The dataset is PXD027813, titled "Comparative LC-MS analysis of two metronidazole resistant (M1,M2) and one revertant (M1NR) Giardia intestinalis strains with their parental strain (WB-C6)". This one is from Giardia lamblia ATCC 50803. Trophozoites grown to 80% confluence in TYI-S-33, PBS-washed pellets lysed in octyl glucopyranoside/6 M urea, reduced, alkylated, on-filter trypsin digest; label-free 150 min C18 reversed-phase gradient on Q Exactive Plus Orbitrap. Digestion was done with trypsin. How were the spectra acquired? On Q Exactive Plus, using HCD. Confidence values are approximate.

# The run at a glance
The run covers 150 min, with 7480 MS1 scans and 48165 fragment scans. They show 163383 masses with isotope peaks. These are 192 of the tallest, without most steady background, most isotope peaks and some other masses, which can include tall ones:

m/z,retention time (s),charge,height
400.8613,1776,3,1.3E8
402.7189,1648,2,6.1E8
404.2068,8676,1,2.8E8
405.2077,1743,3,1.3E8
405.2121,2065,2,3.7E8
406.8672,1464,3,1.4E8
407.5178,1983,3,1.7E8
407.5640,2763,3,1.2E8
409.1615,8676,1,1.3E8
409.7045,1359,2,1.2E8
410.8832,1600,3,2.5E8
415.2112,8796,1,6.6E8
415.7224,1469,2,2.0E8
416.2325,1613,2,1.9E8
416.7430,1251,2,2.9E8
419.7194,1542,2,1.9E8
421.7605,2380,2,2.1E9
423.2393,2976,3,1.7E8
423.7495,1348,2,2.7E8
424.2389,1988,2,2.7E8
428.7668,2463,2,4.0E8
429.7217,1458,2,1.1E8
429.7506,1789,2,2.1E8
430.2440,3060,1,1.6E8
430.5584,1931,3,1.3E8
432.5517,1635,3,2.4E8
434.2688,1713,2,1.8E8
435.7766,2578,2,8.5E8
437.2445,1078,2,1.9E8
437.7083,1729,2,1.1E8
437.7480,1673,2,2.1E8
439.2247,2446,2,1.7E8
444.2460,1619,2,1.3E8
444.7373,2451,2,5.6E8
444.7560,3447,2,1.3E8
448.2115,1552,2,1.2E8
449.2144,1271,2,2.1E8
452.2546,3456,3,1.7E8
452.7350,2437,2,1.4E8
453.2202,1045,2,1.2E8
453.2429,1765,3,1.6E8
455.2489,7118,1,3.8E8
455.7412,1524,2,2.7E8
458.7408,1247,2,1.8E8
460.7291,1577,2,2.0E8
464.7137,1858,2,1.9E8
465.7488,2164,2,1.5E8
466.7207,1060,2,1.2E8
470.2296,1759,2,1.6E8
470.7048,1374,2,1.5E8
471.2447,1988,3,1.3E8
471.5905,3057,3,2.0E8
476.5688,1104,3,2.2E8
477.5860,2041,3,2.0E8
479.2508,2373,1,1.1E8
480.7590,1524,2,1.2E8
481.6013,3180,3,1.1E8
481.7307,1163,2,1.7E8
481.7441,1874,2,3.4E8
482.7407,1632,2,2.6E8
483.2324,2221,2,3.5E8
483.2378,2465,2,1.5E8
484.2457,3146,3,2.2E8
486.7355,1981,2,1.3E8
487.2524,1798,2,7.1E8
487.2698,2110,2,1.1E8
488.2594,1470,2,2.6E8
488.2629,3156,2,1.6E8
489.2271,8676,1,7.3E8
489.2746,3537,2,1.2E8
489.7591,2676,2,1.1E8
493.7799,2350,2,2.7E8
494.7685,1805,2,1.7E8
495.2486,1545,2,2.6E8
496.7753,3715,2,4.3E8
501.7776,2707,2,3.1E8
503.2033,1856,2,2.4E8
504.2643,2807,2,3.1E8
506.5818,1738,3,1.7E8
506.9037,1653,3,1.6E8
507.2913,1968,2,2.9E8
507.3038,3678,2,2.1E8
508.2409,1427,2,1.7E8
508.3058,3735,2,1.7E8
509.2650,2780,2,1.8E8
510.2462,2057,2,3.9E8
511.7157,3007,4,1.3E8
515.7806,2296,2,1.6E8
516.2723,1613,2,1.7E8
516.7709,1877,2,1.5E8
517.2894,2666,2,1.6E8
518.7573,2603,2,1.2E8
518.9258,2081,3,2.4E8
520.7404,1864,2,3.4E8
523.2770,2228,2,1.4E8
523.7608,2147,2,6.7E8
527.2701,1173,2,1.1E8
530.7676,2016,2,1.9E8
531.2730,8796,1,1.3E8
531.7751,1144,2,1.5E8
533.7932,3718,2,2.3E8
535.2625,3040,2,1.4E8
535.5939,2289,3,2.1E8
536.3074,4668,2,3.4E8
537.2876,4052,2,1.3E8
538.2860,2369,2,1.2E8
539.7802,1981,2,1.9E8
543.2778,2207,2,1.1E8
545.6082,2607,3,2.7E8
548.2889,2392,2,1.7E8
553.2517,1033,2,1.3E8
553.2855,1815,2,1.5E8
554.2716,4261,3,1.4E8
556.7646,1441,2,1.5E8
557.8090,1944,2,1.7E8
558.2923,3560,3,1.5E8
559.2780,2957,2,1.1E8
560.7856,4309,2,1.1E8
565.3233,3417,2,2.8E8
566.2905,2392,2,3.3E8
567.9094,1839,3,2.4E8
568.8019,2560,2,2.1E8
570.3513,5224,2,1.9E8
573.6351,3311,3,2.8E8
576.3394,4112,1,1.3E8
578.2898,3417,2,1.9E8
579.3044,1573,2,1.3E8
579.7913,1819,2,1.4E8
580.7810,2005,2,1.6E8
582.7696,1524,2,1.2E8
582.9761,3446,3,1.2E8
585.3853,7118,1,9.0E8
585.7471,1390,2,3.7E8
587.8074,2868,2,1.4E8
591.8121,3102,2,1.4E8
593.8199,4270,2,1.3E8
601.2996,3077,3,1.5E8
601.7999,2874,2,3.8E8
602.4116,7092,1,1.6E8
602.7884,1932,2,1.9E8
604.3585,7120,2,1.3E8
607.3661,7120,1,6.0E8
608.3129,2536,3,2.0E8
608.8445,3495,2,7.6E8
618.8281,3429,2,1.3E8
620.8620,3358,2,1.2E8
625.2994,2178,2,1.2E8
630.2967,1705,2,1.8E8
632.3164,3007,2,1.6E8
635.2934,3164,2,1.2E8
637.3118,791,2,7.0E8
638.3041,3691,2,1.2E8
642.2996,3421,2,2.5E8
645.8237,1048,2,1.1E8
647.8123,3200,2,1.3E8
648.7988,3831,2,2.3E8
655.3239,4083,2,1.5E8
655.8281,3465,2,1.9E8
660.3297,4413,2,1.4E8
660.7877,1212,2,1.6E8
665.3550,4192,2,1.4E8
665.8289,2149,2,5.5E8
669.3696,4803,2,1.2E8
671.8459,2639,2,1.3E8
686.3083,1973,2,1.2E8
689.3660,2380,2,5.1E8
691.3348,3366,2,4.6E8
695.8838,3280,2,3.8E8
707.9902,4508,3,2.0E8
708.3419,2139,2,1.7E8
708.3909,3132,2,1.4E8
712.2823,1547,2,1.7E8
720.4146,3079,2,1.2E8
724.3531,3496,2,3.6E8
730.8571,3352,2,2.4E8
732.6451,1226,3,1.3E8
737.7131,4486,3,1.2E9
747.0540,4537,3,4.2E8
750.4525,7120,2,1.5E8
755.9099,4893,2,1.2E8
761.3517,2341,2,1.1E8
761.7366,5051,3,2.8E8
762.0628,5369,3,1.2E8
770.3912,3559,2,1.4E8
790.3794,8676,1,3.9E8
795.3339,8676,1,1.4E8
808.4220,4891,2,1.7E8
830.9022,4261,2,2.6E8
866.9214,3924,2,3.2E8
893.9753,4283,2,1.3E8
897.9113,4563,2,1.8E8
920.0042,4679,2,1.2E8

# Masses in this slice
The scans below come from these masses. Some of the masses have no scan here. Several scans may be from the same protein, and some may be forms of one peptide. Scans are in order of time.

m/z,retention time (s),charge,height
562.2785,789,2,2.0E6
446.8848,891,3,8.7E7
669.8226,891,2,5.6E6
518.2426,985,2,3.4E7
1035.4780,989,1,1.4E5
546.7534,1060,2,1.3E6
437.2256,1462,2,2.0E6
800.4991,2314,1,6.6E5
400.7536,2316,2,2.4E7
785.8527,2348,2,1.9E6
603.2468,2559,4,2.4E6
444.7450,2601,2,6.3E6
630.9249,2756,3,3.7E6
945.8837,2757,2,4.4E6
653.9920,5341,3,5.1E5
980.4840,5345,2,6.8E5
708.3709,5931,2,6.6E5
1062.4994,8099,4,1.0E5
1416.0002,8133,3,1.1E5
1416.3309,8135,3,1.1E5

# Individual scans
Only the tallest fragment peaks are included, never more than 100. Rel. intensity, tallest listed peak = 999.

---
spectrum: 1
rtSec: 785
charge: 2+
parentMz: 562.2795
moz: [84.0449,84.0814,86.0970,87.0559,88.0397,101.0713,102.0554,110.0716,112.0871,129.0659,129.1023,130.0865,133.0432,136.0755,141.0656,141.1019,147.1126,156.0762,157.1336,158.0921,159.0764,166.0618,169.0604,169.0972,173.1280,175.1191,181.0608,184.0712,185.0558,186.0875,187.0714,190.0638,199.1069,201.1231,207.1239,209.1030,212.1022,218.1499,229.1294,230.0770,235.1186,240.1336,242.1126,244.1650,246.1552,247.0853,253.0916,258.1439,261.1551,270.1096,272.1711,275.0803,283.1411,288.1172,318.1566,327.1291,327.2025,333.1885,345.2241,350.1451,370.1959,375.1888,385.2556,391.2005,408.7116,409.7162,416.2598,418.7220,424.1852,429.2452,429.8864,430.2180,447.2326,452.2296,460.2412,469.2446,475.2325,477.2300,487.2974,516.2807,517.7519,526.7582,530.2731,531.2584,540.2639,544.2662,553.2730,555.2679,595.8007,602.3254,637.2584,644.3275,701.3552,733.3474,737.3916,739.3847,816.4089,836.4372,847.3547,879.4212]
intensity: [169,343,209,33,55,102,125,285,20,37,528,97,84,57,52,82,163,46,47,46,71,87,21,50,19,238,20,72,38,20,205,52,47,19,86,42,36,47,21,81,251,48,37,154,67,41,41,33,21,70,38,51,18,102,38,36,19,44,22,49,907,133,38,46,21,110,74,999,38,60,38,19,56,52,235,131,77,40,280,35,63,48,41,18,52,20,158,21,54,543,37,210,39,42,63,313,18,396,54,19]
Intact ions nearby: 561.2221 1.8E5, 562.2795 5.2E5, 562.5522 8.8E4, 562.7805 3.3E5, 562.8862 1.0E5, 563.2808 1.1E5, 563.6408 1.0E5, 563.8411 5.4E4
Marked peaks: 175.1191 y1 +R, 246.1552 y2 +A, 345.2241 y3 +V, 416.2598 y4 +A, 487.2974 y5 +A, 602.3254 y6 +D, 739.3847 y7 +H, 370.1959 y7^2, 836.4372 y8 +P, 418.7220 y8^2, 469.2446 y9^2 +T, 526.7582 y10^2 +D, 187.0714 b2 +AD, 288.1172 b3 +T, 637.2584 b6 +PHD, 158.0921 y1-NH3, 229.1294 y2-NH3, 409.7162 y8-H2O^2, 460.2412 y9-H2O^2, 517.7519 y10-H2O^2, 169.0604 b2-H2O, 270.1096 b3-H2O, 159.0764 a2, 553.2730 precursor-H2O^2, 199.1069 int TP, 207.1239 int PH-CO, 235.1186 int PH, 253.0916 int HD, 350.1451 int PHD, 88.0397 immonium D, 110.0716 immonium H, 112.0871 immonium R-NH3
Peptide: ADTPHDAAVAR
Match confidence: 0.99
Source protein: Pyruvate, phosphate dikinase (P51776)

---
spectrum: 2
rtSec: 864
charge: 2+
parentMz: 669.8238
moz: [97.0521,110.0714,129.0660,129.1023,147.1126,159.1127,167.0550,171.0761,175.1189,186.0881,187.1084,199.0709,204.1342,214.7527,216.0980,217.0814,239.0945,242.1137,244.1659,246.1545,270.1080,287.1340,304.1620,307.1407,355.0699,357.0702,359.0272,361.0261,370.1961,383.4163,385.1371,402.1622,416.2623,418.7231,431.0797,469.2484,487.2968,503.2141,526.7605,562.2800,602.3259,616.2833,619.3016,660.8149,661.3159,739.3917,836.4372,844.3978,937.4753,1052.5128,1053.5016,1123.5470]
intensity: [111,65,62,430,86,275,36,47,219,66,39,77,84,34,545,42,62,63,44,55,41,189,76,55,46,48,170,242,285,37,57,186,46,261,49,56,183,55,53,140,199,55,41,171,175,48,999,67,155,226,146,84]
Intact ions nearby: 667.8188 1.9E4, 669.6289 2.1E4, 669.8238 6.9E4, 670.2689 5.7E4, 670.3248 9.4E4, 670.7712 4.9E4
Relative to scan 1, the neutral mass is about 215.09 Da heavier. Shared peaks include scan 1's y5, y6, y7, y7^2, y8, y8^2, y9^2 and y10^2. Shifted by that mass: scan 1's b2 to 402.1622 (b4 here), b3 to 503.2141 (b5 here).
Marked peaks: 175.1189 y1 +R, 246.1545 y2 +A, 416.2623 y4 +AV, 487.2968 y5 +A, 602.3259 y6 +D, 739.3917 y7 +H, 370.1961 y7^2, 836.4372 y8 +P, 418.7231 y8^2, 937.4753 y9 +T, 469.2484 y9^2, 1052.5128 y10 +D, 526.7605 y10^2, 1123.5470 y11 +A, 562.2800 y11^2, 619.3016 y12^2 +N, 216.0980 b2 +TN, 287.1340 b3 +A, 402.1622 b4 +D, 503.2141 b5 +T, 199.0709 b2-NH3, 270.1080 b3-NH3, 385.1371 b4-NH3, 660.8149 precursor-H2O^2, 661.3159 precursor-NH3^2, 186.0881 int NA, 217.0814 int DT, 110.0714 immonium H
Peptide: TNADTPHDAAVAR
Match confidence: 0.99
Source protein: Pyruvate, phosphate dikinase (P51776)

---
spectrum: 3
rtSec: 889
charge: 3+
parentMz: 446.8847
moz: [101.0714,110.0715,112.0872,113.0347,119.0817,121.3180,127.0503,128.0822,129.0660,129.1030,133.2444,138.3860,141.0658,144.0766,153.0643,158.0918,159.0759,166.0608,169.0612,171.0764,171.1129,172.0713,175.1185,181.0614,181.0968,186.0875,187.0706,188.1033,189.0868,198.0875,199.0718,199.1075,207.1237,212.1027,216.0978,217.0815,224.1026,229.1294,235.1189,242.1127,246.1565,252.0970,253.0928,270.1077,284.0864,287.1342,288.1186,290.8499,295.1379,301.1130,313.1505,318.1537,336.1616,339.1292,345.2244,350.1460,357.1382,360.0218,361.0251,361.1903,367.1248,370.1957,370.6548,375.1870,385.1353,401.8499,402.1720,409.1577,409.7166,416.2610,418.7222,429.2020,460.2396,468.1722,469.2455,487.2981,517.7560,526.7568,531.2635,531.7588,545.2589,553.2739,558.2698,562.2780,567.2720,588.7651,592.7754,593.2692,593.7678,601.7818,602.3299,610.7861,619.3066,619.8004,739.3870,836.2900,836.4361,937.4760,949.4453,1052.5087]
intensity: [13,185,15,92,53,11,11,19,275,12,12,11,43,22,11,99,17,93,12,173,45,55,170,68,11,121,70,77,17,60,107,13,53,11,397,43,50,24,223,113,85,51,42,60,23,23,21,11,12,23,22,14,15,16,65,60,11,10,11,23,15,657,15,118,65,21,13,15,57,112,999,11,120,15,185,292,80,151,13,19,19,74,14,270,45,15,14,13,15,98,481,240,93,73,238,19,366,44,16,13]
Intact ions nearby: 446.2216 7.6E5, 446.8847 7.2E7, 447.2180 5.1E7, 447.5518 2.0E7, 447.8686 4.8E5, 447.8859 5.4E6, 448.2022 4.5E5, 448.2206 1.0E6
Same neutral mass as scan 2, at another charge and at about the same time. Recurring here: that scan's y7^2, y8, y8^2, y9, y9^2, y10, y10^2 and y11^2.
Marked peaks: 175.1185 y1 +R, 246.1565 y2 +A, 345.2244 y3 +V, 416.2610 y4 +A, 487.2981 y5 +A, 602.3299 y6 +D, 739.3870 y7 +H, 370.1957 y7^2, 836.4361 y8 +P, 418.7222 y8^2, 937.4760 y9 +T, 469.2455 y9^2, 1052.5087 y10 +D, 526.7568 y10^2, 562.2780 y11^2 +A, 375.1870 y11^3, 216.0978 b2 +TN, 287.1342 b3 +A, 158.0918 y1-NH3, 229.1294 y2-NH3, 361.1903 y7-H2O^2, 409.7166 y8-H2O^2, 460.2396 y9-H2O^2, 517.7560 y10-H2O^2, 553.2739 y11-H2O^2, 610.7861 y12-NH3^2, 198.0875 b2-H2O, 199.0718 b2-NH3, 270.1077 b3-NH3, 385.1353 b4-NH3, 188.1033 a2, 159.0759 int AD-CO, 171.1129 int AV, 181.0968 int TP-H2O, 186.0875 int NA, 187.0706 int AD, 189.0868 int DT-CO, 199.1075 int TP, 207.1237 int PH-CO, 217.0815 int DT, 235.1189 int PH, 253.0928 int HD, 288.1186 int ADT, 301.1130 int NAD, 350.1460 int PHD, 110.0715 immonium H, 112.0872 immonium R-NH3
Peptide: TNADTPHDAAVAR
Match confidence: 0.99
Source protein: Pyruvate, phosphate dikinase (P51776)

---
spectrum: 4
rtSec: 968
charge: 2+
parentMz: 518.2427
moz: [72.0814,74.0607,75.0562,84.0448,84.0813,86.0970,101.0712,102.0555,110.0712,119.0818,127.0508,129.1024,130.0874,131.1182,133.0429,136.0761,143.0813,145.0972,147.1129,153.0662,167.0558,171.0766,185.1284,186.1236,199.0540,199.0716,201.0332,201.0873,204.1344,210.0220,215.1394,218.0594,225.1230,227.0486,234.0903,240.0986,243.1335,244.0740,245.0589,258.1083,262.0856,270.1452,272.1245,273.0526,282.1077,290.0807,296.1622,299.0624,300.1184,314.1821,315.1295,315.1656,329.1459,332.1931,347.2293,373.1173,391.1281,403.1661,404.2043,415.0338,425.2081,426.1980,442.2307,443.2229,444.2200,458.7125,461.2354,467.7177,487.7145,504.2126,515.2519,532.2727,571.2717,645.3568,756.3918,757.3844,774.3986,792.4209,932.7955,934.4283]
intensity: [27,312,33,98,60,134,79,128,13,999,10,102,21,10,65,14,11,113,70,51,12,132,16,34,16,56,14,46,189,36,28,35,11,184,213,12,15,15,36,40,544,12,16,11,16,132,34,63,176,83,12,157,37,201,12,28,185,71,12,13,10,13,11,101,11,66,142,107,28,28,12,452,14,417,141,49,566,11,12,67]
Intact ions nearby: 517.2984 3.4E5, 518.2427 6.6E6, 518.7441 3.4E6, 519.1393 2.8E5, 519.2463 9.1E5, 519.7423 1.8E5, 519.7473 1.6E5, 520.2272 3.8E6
Marked peaks: 147.1129 y1 +K, 204.1344 y2 +G, 332.1931 y3 +Q, 461.2354 y4 +E, 532.2727 y5 +A, 645.3568 y6 +L, 774.3986 y7 +E, 934.4283 y8 +C(cam), 467.7177 y8^2, 262.0856 b2 +TC(cam), 391.1281 b3 +E, 504.2126 b4 +L, 129.1024 y1-H2O, 130.0874 y1-NH3, 186.1236 y2-H2O, 314.1821 y3-H2O, 315.1656 y3-NH3, 443.2229 y4-H2O, 756.3918 y7-H2O, 458.7125 y8-H2O^2, 244.0740 b2-H2O, 373.1173 b3-H2O, 74.0607 a1, 234.0903 a2, 185.1284 int LA, 201.0873 int AE, 215.1394 int EL-CO, 225.1230 int EL-H2O, 240.0986 int EQ-H2O, 243.1335 int EL, 258.1083 int EQ, 290.0807 int C(cam)E, 315.1295 int EQG, 329.1459 int AEQ, 403.1661 int C(cam)EL, 442.2307 int LAEQ, 84.0448 immonium E-H2O, 84.0813 immonium K-NH3, 86.0970 immonium L/I, 101.0712 immonium Q, 102.0555 immonium E, 133.0429 immonium C(cam)
Peptide: TC(cam)ELAEQGK
Match confidence: 0.99
Source protein: Pyruvate, phosphate dikinase (P51776)

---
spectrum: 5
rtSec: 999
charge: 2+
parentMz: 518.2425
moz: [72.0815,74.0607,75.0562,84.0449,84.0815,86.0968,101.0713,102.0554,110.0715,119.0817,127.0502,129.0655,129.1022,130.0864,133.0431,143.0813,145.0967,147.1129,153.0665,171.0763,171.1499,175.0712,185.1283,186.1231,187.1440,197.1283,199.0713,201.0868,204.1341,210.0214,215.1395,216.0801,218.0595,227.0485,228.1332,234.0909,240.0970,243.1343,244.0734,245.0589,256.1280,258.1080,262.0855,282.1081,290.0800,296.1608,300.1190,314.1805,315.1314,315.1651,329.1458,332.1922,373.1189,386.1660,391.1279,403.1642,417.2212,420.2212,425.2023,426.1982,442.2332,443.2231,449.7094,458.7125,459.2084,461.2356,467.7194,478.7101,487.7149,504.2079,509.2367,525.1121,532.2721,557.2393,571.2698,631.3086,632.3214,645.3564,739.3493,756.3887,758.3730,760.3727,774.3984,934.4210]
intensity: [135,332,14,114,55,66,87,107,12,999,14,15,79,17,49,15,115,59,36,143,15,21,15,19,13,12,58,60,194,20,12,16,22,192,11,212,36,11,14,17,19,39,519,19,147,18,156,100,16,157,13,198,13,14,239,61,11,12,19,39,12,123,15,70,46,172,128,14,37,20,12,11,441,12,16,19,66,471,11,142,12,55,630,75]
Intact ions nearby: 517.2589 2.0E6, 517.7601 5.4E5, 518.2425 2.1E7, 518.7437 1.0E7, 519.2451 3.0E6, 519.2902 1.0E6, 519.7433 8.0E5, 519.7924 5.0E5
The same precursor as scan 4. Shared peaks include scan 4's y2, y3, y4, y5, y6, y7, y8 and y8^2.
Marked peaks: 147.1129 y1 +K, 204.1341 y2 +G, 332.1922 y3 +Q, 461.2356 y4 +E, 532.2721 y5 +A, 645.3564 y6 +L, 774.3984 y7 +E, 934.4210 y8 +C(cam), 467.7194 y8^2, 262.0855 b2 +TC(cam), 391.1279 b3 +E, 504.2079 b4 +L, 129.1022 y1-H2O, 130.0864 y1-NH3, 186.1231 y2-H2O, 314.1805 y3-H2O, 315.1651 y3-NH3, 443.2231 y4-H2O, 756.3887 y7-H2O, 458.7125 y8-H2O^2, 459.2084 y8-NH3^2, 244.0734 b2-H2O, 373.1189 b3-H2O, 557.2393 b5-H2O, 74.0607 a1, 234.0909 a2, 509.2367 precursor-H2O^2, 185.1283 int LA, 201.0868 int AE, 215.1395 int EL-CO, 240.0970 int EQ-H2O, 243.1343 int EL, 258.1080 int EQ, 290.0800 int C(cam)E, 315.1314 int EQG, 329.1458 int AEQ, 386.1660 int AEQG, 403.1642 int C(cam)EL, 84.0449 immonium E-H2O, 84.0815 immonium K-NH3, 86.0968 immonium L/I, 101.0713 immonium Q, 102.0554 immonium E, 133.0431 immonium C(cam)
Peptide: TC(cam)ELAEQGK
Match confidence: 0.99
Source protein: Pyruvate, phosphate dikinase (P51776)

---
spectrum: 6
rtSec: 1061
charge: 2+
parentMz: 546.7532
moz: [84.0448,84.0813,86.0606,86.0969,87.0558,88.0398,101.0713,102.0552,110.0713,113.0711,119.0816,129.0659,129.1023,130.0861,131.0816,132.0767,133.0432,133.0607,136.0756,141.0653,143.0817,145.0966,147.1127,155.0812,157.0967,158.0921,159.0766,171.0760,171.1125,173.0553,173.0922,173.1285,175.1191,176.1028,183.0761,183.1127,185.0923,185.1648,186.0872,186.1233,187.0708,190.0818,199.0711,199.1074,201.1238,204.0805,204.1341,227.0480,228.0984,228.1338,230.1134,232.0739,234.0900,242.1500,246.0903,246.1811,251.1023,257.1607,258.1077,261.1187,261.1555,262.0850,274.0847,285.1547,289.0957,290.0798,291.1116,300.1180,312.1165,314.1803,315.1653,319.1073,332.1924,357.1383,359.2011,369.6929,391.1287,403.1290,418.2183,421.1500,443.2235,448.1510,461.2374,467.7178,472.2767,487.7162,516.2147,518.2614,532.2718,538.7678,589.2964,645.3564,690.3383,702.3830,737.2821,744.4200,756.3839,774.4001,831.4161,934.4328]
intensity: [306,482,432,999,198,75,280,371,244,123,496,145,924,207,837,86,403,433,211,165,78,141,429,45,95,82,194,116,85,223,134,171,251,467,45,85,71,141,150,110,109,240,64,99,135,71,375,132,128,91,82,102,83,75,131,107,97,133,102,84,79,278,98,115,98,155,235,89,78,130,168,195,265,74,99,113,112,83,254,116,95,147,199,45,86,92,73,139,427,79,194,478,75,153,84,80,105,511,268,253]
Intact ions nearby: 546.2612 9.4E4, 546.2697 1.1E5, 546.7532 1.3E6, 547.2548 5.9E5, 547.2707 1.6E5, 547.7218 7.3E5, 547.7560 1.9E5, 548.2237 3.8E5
Relative to scan 4, the neutral mass is about 57.02 Da heavier. Shared peaks include that scan's y2, y3, y4, y5, y6, y7, y8 and y8^2. Shifted by that mass: scan 4's b2 to 319.1073, b3 to 448.1510.
Marked peaks: 147.1127 y1 +K, 204.1341 y2 +G, 332.1924 y3 +Q, 461.2374 y4 +E, 532.2718 y5 +A, 645.3564 y6 +L, 774.4001 y7 +E, 934.4328 y8 +C(cam), 467.7178 y8^2, 159.0766 b1 +(cam)-T, 319.1073 b2 +C(cam), 448.1510 b3 +E, 129.1023 y1-H2O, 130.0861 y1-NH3, 186.1233 y2-H2O, 315.1653 y3-NH3, 443.2235 y4-H2O, 314.1803 y6-H2O^2, 756.3839 y7-H2O, 131.0816 a1, 291.1116 a2, 84.0448 immonium E-H2O, 84.0813 immonium K-NH3, 86.0969 immonium L/I, 101.0713 immonium Q, 102.0552 immonium E, 133.0432 immonium C(cam)
Peptide: (cam)-TC(cam)ELAEQGK
Match confidence: 0.85
Source protein: Pyruvate, phosphate dikinase (P51776)

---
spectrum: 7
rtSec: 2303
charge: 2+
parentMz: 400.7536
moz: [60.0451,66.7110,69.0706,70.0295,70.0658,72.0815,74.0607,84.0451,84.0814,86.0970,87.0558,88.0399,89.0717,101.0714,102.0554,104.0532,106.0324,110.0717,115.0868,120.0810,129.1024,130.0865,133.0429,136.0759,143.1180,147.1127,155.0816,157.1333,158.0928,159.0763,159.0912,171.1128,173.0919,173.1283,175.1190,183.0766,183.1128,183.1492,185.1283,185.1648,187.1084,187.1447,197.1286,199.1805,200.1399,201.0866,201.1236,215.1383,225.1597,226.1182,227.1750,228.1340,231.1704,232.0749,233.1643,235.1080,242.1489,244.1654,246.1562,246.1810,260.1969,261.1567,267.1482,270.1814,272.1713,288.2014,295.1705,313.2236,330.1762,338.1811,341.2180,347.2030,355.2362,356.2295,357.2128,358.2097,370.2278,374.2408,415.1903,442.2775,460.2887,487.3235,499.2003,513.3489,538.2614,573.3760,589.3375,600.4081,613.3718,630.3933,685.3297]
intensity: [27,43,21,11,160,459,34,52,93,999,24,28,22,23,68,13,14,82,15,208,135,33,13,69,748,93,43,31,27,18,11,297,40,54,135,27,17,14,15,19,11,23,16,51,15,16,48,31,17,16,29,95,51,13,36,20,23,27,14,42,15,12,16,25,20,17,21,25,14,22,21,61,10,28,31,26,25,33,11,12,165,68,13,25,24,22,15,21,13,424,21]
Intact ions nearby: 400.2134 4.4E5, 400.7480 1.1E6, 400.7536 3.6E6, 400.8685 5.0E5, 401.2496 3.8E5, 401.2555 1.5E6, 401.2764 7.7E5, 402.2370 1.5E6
Marked peaks: 175.1190 y1 +R, 246.1562 y2 +A, 347.2030 y3 +T, 460.2887 y4 +L, 573.3760 y5 +I, 630.3933 y6 +G, 171.1128 b2 +AV, 228.1340 b3 +G, 341.2180 b4 +I, 158.0928 y1-NH3, 330.1762 y3-NH3, 442.2775 y4-H2O, 613.3718 y6-NH3, 356.2295 y7-H2O^2, 143.1180 a2, 200.1399 a3, 313.2236 a4, 155.0816 int TA-H2O, 173.0919 int TA, 187.1447 int LT-CO, 197.1286 int LT-H2O, 199.1805 int IL-CO, 215.1383 int LT, 227.1750 int IL, 270.1814 int VGI, 72.0815 immonium V, 74.0607 immonium T, 86.0970 immonium L/I
Peptide: AVGILTAR
Match confidence: 0.99
Source protein: Pyruvate, phosphate dikinase (P51776)

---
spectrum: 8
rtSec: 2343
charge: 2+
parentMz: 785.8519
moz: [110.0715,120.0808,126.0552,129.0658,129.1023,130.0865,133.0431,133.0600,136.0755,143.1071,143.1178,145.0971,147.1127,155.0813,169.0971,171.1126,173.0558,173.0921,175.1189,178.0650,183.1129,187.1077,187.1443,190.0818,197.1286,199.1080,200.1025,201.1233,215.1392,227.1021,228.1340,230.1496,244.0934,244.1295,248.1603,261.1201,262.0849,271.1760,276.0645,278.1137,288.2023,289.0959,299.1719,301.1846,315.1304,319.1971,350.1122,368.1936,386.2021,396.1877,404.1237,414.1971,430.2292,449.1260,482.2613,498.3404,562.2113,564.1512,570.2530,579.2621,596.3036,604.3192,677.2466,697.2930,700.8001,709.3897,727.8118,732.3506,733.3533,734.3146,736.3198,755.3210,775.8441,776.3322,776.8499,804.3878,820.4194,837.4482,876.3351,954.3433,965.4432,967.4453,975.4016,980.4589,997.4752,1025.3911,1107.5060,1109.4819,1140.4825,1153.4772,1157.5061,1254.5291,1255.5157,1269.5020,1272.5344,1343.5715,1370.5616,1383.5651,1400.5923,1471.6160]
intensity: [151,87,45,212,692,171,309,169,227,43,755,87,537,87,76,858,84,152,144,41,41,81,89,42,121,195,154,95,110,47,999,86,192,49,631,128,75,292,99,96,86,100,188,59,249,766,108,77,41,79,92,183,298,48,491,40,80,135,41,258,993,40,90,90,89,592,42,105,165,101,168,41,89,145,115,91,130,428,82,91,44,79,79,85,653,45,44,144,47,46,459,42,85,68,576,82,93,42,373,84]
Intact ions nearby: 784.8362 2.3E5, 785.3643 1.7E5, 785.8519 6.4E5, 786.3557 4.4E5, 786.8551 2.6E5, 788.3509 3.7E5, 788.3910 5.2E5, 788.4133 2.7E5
Marked peaks: 147.1127 y1 +K, 248.1603 y2 +T, 319.1971 y3 +A, 482.2613 y4 +Y, 596.3036 y5 +N, 709.3897 y6 +I, 837.4482 y7 +Q, 997.4752 y8 +C(cam), 1157.5061 y9 +C(cam), 579.2621 y9^2, 1272.5344 y10 +D, 1343.5715 y11 +A, 1400.5923 y12 +G, 700.8001 y12^2, 736.3198 y13^2 +A, 171.1126 b2 +VA, 228.1340 b3 +G, 299.1719 b4 +A, 414.1971 b5 +D, 975.4016 b9, 129.1023 y1-H2O, 130.0865 y1-NH3, 230.1496 y2-H2O, 301.1846 y3-H2O, 820.4194 y7-NH3, 980.4589 y8-NH3, 1140.4825 y9-NH3, 570.2530 y9-H2O^2, 1254.5291 y10-H2O, 1255.5157 y10-NH3, 1383.5651 y12-NH3, 727.8118 y13-NH3^2, 396.1877 b5-H2O, 143.1178 a2, 271.1760 a4, 386.2021 a5, 776.8499 precursor-H2O^2, 129.0658 int AG, 145.0971 int AT-CO, 155.0813 int AT-H2O, 173.0921 int AT, 200.1025 int AGA, 244.0934 int GAD, 276.0645 int DC(cam), 278.1137 int NY, 289.0959 int C(cam)Q, 315.1304 int AGAD, 404.1237 int GADC(cam), 449.1260 int C(cam)C(cam)Q, 562.2113 int C(cam)C(cam)QI, 564.1512 int DC(cam)C(cam)Q, 133.0431 immonium C(cam), 136.0755 immonium Y
Peptide: VAGADC(cam)C(cam)QINYATK
Match confidence: 0.99
Source protein: Pyruvate, phosphate dikinase (P51776)

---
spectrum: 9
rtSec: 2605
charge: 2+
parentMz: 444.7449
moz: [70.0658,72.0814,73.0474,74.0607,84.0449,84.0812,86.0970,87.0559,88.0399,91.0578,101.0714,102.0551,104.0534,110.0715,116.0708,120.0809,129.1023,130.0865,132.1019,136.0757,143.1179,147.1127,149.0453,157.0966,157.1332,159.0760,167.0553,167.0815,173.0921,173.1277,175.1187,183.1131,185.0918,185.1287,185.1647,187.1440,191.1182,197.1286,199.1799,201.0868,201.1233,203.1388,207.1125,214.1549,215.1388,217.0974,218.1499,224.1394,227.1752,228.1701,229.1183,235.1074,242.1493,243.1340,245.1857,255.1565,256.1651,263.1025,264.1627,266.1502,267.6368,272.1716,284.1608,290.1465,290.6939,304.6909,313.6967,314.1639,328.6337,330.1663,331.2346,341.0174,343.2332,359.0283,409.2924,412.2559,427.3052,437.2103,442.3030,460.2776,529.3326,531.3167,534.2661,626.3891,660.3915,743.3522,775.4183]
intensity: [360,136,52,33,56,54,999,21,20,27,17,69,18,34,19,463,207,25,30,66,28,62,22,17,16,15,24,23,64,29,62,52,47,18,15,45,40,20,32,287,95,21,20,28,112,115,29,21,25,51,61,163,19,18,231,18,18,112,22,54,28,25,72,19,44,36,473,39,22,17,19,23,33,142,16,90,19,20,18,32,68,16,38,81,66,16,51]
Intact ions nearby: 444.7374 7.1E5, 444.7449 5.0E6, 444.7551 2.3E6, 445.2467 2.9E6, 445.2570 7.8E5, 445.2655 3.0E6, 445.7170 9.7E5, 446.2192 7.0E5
Marked peaks: 215.1388 y2 +PV, 343.2332 y3 +K, 442.3030 y4 +V, 529.3326 y5 +S, 626.3891 y6 +P, 313.6967 y6^2, 263.1025 b2 +FD, 197.1286 y2-H2O, 256.1651 y5-H2O^2, 304.6909 y6-H2O^2, 235.1074 a2, 266.1502 int PSV-H2O, 284.1608 int PSV, 412.2559 int PSVK, 70.0658 immonium P, 72.0814 immonium V, 84.0812 immonium K-NH3, 88.0399 immonium D, 120.0809 immonium F
Peptide: FDPSVKPV
Match confidence: 0.98
Source protein: Pyruvate, phosphate dikinase (P51776)

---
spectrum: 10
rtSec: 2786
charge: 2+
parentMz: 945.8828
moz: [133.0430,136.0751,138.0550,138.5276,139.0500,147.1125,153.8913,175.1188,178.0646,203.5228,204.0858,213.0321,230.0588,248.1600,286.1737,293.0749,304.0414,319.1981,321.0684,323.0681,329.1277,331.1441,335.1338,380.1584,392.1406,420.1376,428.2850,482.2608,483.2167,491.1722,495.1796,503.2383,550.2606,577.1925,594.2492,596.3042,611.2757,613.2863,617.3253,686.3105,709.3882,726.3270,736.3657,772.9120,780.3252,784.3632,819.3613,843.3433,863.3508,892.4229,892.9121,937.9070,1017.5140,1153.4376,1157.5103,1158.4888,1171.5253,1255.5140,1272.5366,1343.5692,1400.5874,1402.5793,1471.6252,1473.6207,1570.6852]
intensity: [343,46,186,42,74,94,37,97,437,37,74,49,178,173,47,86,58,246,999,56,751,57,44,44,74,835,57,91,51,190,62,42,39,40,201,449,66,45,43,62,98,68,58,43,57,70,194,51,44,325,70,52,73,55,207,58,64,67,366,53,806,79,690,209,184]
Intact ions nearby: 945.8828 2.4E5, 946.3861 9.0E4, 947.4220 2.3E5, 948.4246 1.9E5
Relative to scan 8, this peptide measures about 320.06 Da heavier. The peaks in common include that scan's y3, y4, y5, y6, y9, y10, y11 and y12. Shifted by that mass: that scan's b2 to 491.1722 (b4 here).
Marked peaks: 147.1125 y1 +K, 248.1600 y2 +T, 319.1981 y3 +A, 482.2608 y4 +Y, 596.3042 y5 +N, 709.3882 y6 +I, 1157.5103 y9 +C(cam)C(cam)Q, 1272.5366 y10 +D, 1343.5692 y11 +A, 1400.5874 y12 +G, 1471.6252 y13 +A, 1570.6852 y14 +V, 321.0684 b2 +C(cam)C(cam), 420.1376 b3 +V, 491.1722 b4 +A, 1255.5140 y10-NH3, 133.0430 a1, 293.0749 a2, 392.1406 a3, 331.1441 int C(cam)VA, 136.0751 immonium Y
Peptide: C(cam)C(cam)VAGADC(cam)C(cam)QINYATK
Match confidence: 0.99
Source protein: Pyruvate, phosphate dikinase (P51776)

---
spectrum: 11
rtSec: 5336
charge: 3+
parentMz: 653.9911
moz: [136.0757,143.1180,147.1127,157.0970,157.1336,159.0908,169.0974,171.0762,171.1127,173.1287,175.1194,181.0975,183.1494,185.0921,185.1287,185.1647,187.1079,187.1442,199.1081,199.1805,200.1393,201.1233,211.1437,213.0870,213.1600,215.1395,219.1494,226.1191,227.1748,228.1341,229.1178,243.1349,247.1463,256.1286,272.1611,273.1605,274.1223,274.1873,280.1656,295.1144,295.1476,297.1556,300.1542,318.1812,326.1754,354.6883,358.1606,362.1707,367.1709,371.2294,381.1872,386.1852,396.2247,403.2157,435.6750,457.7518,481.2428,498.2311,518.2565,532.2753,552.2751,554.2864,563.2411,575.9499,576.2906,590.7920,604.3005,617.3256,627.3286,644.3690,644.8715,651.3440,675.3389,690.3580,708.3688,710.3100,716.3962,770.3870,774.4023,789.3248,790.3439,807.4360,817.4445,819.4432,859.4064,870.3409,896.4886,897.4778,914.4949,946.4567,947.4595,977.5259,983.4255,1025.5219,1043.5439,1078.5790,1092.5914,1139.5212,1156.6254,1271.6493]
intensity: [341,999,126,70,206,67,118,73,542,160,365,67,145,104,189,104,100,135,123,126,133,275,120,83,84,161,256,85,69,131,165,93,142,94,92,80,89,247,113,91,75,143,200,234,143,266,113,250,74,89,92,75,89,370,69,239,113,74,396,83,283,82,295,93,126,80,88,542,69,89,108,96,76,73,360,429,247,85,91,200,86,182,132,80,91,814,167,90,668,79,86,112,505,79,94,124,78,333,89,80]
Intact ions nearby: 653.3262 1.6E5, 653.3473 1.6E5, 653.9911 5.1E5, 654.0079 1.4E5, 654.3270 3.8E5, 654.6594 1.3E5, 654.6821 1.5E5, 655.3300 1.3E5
Marked peaks: 175.1194 y1 +R, 403.2157 y3 +PM, 563.2411 y4 +C(cam), 710.3100 y5 +F, 870.3409 y6 +C(cam), 435.6750 y6^2, 983.4255 y7 +I, 1139.5212 y9 +GV, 171.1127 b2 +GI, 651.3440 b8, 977.5259 b12, 386.1852 y3-NH3, 143.1180 a2, 226.1191 int PGA, 228.1341 int AVG, 256.1286 int PAS, 297.1556 int PGAA, 396.2247 int PGAAV, 481.2428 int PASPGA
Peptide: GIPASPGAAVGVIC(cam)FC(cam)PMR
Match confidence: 0.99
Source protein: Pyruvate, phosphate dikinase (P51776)

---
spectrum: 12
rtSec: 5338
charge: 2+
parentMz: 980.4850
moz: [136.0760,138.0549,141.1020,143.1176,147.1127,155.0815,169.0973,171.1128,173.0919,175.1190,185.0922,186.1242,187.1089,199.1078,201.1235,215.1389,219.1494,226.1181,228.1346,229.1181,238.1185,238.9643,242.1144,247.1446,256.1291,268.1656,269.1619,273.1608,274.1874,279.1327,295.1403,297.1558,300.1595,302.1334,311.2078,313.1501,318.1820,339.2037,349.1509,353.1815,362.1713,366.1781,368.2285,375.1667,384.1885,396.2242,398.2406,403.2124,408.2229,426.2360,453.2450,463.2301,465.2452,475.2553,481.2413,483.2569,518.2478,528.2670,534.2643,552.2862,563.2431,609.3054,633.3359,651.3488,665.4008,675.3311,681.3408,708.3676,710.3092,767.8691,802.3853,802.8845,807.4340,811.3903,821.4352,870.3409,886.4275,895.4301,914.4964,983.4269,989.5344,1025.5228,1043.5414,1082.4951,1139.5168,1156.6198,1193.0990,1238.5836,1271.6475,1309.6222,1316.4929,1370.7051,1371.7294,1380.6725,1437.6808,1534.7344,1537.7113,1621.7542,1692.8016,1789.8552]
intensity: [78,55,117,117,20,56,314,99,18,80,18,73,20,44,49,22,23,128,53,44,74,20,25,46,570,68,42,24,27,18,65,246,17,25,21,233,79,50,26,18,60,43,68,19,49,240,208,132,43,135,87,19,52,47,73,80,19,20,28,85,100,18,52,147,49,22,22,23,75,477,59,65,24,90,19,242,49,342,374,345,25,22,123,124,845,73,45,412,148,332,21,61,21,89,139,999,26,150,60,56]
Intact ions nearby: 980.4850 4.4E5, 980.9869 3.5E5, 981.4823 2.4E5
Same neutral mass as scan 11, in a different charge state and at about the same time. Shared peaks include scan 11's b8, y1, y3, y4, y5, y6, y7 and y9.
Marked peaks: 175.1190 y1 +R, 403.2124 y3 +PM, 563.2431 y4 +C(cam), 710.3092 y5 +F, 870.3409 y6 +C(cam), 983.4269 y7 +I, 1082.4951 y8 +V, 1139.5168 y9 +G, 1238.5836 y10 +V, 1309.6222 y11 +A, 1437.6808 y13 +GA, 1534.7344 y14 +P, 767.8691 y14^2, 1621.7542 y15 +S, 811.3903 y15^2, 1692.8016 y16 +A, 1789.8552 y17 +P, 895.4301 y17^2, 171.1128 b2 +GI, 268.1656 b3 +P, 339.2037 b4 +A, 426.2360 b5 +S, 651.3488 b8 +PGA, 802.3853 y15-H2O^2, 886.4275 y17-H2O^2, 408.2229 b5-H2O, 633.3359 b8-H2O, 143.1176 a2, 311.2078 a4, 398.2406 a5, 141.1020 int PA-CO, 155.0815 int PG, 169.0973 int PA, 185.0922 int SP, 226.1181 int PGA, 228.1346 int AVG, 238.1185 int PAS-H2O, 242.1144 int SPG, 256.1291 int PAS, 297.1558 int PGAA, 313.1501 int ASPG, 353.1815 int PASP, 396.2242 int PGAAV, 453.2450 int PGAAVG, 481.2413 int PASPGA, 802.8845 y15-H2O^2 M+1
Peptide: GIPASPGAAVGVIC(cam)FC(cam)PMR
Match confidence: 0.99
Source protein: Pyruvate, phosphate dikinase (P51776)

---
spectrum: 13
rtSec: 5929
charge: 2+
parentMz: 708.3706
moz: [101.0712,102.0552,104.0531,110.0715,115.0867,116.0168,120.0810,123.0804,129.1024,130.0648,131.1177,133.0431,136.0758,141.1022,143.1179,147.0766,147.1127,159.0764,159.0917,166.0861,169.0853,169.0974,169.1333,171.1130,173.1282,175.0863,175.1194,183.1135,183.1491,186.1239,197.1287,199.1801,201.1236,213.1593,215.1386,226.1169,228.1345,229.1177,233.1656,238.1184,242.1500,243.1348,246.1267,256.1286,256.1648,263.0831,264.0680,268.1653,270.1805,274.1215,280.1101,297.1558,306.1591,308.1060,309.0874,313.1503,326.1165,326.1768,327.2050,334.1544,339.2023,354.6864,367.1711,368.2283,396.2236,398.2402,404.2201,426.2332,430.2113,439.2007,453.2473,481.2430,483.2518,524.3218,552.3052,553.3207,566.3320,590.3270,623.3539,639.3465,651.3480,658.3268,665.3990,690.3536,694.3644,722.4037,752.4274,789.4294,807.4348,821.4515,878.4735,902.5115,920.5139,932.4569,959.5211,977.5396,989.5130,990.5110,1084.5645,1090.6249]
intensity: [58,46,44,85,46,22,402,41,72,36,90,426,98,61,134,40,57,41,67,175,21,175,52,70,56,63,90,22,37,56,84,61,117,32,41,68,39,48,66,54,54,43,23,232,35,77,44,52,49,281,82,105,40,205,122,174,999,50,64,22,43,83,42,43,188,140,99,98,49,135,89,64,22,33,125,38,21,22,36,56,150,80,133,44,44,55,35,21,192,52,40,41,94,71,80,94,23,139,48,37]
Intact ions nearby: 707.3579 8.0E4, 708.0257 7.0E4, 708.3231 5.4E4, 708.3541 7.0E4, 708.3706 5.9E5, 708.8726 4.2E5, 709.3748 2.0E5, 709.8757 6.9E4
Relative to scan 11, this peptide measures about 544.22 Da lighter. Recurring here: scan 11's b2, b8 and b12. Shifted by that mass: scan 11's y5 to 166.0861 (y1 here), y6 to 326.1165 (y2 here), y7 to 439.2007 (y3 here).
Marked peaks: 166.0861 y1 +F, 326.1165 y2 +C(cam), 439.2007 y3 +I, 694.3644 y6 +VGV, 990.5110 y10, 171.1130 b2 +GI, 268.1653 b3 +P, 339.2023 b4 +A, 426.2332 b5 +S, 651.3480 b8 +PGA, 821.4515 b10 +AV, 878.4735 b11 +G, 977.5396 b12 +V, 1090.6249 b13 +I, 308.1060 y2-H2O, 143.1179 a2, 398.2402 a5, 623.3539 a8, 226.1169 int PGA, 228.1345 int AVG, 238.1184 int PAS-H2O, 242.1500 int AAV, 256.1286 int PAS, 256.1648 int VGV, 270.1805 int GVI, 297.1558 int PGAA, 313.1503 int ASPG, 327.2050 int AVGV, 396.2236 int PGAAV, 430.2113 int GVIC(cam), 453.2473 int PGAAVG, 481.2430 int PASPGA, 120.0810 immonium F, 133.0431 immonium C(cam)
Peptide: GIPASPGAAVGVIC(cam)F
Match confidence: 0.99
Source protein: Pyruvate, phosphate dikinase (P51776)

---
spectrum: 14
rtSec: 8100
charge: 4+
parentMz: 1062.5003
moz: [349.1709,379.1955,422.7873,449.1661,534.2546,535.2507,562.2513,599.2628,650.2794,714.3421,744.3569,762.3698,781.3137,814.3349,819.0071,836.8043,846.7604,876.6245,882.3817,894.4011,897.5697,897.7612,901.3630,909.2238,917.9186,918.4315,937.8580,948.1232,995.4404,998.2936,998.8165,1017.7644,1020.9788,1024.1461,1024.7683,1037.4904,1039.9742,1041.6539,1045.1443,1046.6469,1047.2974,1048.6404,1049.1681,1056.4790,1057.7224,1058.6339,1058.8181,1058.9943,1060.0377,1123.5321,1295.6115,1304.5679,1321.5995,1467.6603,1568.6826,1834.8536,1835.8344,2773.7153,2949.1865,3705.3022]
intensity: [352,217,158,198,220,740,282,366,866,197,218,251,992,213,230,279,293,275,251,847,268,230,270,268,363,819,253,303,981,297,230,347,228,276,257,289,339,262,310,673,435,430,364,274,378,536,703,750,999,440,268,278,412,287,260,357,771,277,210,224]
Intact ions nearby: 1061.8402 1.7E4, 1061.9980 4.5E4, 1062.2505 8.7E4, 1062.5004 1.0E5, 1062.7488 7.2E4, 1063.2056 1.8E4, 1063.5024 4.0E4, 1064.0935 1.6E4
Marked peaks: 349.1709 y3 +SDK, 535.2507 y4 +W, 650.2794 y5 +D, 781.3137 y6 +M, 894.4011 y7 +I, 995.4404 y8 +T, 1568.6826 y13, 1835.8344 y16 +PGI, 918.4315 y16^2, 449.1661 b4, 562.2513 b5 +I, 762.3698 b7 +SI, 1321.5995 b13, 744.3569 b7-H2O, 1304.5679 b13-NH3, 534.2546 a5, 1057.7224 precursor-NH3^4, 599.2628 int PGITDD
Peptide: EGDFISINGTTGEIYNGAVQTIEPGITDDLQ(deam)TIMDWSDK as its M+2 isotope
Match confidence: 0.40
Other contenders: EGDFISINGTTGEIYN(deam)GAVQTIEPGITDDLQTIMDWSDK as its M+2 isotope, 0.40
Source protein: Pyruvate, phosphate dikinase (P51776), if the peptide is right

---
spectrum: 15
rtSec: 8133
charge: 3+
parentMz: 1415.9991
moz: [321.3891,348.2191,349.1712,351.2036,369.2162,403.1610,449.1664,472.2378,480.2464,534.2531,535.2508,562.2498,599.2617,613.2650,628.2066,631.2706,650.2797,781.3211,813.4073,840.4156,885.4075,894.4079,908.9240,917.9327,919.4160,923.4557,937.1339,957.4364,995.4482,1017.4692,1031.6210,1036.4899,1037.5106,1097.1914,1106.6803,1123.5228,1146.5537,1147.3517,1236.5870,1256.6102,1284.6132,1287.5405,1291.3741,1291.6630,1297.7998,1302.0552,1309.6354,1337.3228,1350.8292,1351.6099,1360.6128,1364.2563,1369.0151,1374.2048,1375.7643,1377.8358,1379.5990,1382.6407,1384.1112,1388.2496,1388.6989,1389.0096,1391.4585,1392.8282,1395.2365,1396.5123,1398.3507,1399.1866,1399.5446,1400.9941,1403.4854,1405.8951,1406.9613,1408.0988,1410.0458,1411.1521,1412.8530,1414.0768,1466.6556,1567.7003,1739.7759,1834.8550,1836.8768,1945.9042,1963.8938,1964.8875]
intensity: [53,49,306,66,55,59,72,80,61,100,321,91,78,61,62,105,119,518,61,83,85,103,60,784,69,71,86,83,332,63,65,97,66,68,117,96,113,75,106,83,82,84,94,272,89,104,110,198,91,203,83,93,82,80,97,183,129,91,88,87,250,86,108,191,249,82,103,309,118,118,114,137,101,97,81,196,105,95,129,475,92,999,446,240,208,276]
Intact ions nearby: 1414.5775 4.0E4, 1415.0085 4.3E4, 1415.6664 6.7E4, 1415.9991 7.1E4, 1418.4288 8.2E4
Marked peaks: 349.1712 y3 +SDK, 535.2508 y4 +W, 650.2797 y5 +D, 781.3211 y6 +M, 894.4079 y7 +I, 995.4482 y8 +T, 1123.5228 y9 +Q, 1236.5870 y10 +L, 1351.6099 y11 +D, 1466.6556 y12 +D, 1567.7003 y13 +T, 1834.8550 y16 +PGI, 917.9327 y16^2, 1963.8938 y17 +E, 449.1664 b4, 562.2498 b5 +I, 908.9240 y16-H2O^2, 1945.9042 y17-H2O, 631.2706 b6-H2O, 1017.4692 b10-H2O, 534.2531 a5, 369.2162 int PGIT, 472.2378 int QTIE, 1964.8875 y17 M+1
Peptide: EGDFISIN(deam)GTTGEIYNGAVQTIEPGITDDLQTIMDWSDK as its M+1 isotope
Match confidence: 0.60
Other contenders: EGDFISINGTTGEIYN(deam)GAVQTIEPGITDDLQTIMDWSDK as its M+1 isotope, 0.25; EGDFISINGTTGEIYNGAVQTIEPGITDDLQTIMDWSDK as its M+2 isotope, 0.05
The extra dalton could be deamidation or an isotope peak.
Source protein: Pyruvate, phosphate dikinase (P51776)

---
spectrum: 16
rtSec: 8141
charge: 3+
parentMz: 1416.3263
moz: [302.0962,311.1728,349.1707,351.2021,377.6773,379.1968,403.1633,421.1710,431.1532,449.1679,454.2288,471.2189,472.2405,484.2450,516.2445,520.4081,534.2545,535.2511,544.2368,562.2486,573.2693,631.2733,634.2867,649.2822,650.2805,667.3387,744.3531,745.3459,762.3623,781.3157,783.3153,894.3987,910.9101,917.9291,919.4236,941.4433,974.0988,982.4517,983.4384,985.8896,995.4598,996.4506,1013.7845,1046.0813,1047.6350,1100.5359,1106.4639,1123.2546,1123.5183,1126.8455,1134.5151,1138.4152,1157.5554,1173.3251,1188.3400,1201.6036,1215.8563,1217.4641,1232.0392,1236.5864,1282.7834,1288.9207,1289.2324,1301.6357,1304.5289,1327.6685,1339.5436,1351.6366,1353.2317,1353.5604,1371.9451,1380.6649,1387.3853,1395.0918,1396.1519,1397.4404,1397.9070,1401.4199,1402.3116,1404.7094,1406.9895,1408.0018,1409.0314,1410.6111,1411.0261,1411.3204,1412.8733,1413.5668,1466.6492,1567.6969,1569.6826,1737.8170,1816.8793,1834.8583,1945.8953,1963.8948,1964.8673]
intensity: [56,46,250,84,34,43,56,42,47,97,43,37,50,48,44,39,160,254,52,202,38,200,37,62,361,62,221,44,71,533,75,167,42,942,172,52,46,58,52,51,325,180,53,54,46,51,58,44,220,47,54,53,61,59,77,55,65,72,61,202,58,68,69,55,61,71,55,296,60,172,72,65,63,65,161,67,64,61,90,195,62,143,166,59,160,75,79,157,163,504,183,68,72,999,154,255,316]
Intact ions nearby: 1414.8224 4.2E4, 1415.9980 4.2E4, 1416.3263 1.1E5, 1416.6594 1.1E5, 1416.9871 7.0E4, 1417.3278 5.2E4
Marked peaks: 349.1707 y3 +SDK, 535.2511 y4 +W, 650.2805 y5 +D, 781.3157 y6 +M, 894.3987 y7 +I, 995.4598 y8 +T, 1123.5183 y9 +Q, 1236.5864 y10 +L, 1351.6366 y11 +D, 1466.6492 y12 +D, 1567.6969 y13 +T, 1737.8170 y15 +GI, 1834.8583 y16 +P, 917.9291 y16^2, 1963.8948 y17 +E, 982.4517 y17^2, 302.0962 b3 +EGD, 449.1679 b4 +F, 562.2486 b5 +I, 649.2822 b6 +S, 762.3623 b7 +I, 1106.4639 y9-NH3, 1945.8953 y17-H2O, 431.1532 b4-H2O, 544.2368 b5-H2O, 631.2733 b6-H2O, 744.3531 b7-H2O, 421.1710 a4, 534.2545 a5, 472.2405 int QTIE
Peptide: EGDFISINGTTGEIYN(deam)GAVQTIEPGITDDLQTIMDWSDK as its M+2 isotope
Match confidence: 0.45
Other contenders: EGDFISIN(deam)GTTGEIYNGAVQTIEPGITDDLQTIMDWSDK as its M+2 isotope, 0.40
Source protein: Pyruvate, phosphate dikinase (P51776)

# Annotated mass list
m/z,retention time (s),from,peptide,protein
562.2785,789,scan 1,ADTPHDAAVAR,"Pyruvate, phosphate dikinase (P51776)"
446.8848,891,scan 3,TNADTPHDAAVAR,"Pyruvate, phosphate dikinase (P51776)"
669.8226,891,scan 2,TNADTPHDAAVAR,"Pyruvate, phosphate dikinase (P51776)"
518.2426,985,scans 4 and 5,TC(cam)ELAEQGK,"Pyruvate, phosphate dikinase (P51776)"
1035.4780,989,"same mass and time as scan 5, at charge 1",TC(cam)ELAEQGK,"Pyruvate, phosphate dikinase (P51776)"
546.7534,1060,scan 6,(cam)-TC(cam)ELAEQGK,"Pyruvate, phosphate dikinase (P51776)"
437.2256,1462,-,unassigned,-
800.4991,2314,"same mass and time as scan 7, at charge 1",AVGILTAR,"Pyruvate, phosphate dikinase (P51776)"
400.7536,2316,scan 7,AVGILTAR,"Pyruvate, phosphate dikinase (P51776)"
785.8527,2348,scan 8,VAGADC(cam)C(cam)QINYATK,"Pyruvate, phosphate dikinase (P51776)"
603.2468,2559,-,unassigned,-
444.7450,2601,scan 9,FDPSVKPV,"Pyruvate, phosphate dikinase (P51776)"
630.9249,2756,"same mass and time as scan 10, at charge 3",C(cam)C(cam)VAGADC(cam)C(cam)QINYATK,"Pyruvate, phosphate dikinase (P51776)"
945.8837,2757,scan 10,C(cam)C(cam)VAGADC(cam)C(cam)QINYATK,"Pyruvate, phosphate dikinase (P51776)"
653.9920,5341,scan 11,GIPASPGAAVGVIC(cam)FC(cam)PMR,"Pyruvate, phosphate dikinase (P51776)"
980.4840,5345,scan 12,GIPASPGAAVGVIC(cam)FC(cam)PMR,"Pyruvate, phosphate dikinase (P51776)"
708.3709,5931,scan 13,GIPASPGAAVGVIC(cam)F,"Pyruvate, phosphate dikinase (P51776)"
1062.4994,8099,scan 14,EGDFISINGTTGEIYNGAVQTIEPGITDDLQ(deam)TIMDWSDK as its M+2 isotope (only a guess),"Pyruvate, phosphate dikinase (P51776), if the peptide is right"
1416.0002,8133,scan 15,EGDFISIN(deam)GTTGEIYNGAVQTIEPGITDDLQTIMDWSDK as its M+1 isotope (uncertain),"Pyruvate, phosphate dikinase (P51776)"
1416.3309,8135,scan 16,EGDFISINGTTGEIYN(deam)GAVQTIEPGITDDLQTIMDWSDK as its M+2 isotope (uncertain),"Pyruvate, phosphate dikinase (P51776)"

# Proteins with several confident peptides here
- Scans 1, 2, 3, 4, 5, 6, 7, 8, 9, 10, 11, 12, 13, 15 and 16: 10 peptides of Pyruvate, phosphate dikinase (P51776). These scans cover residues 392-399, 404-431, 451-458, 475-490, 501-539 and 547-559 of its 884 residues. Scan 14 may belong here too.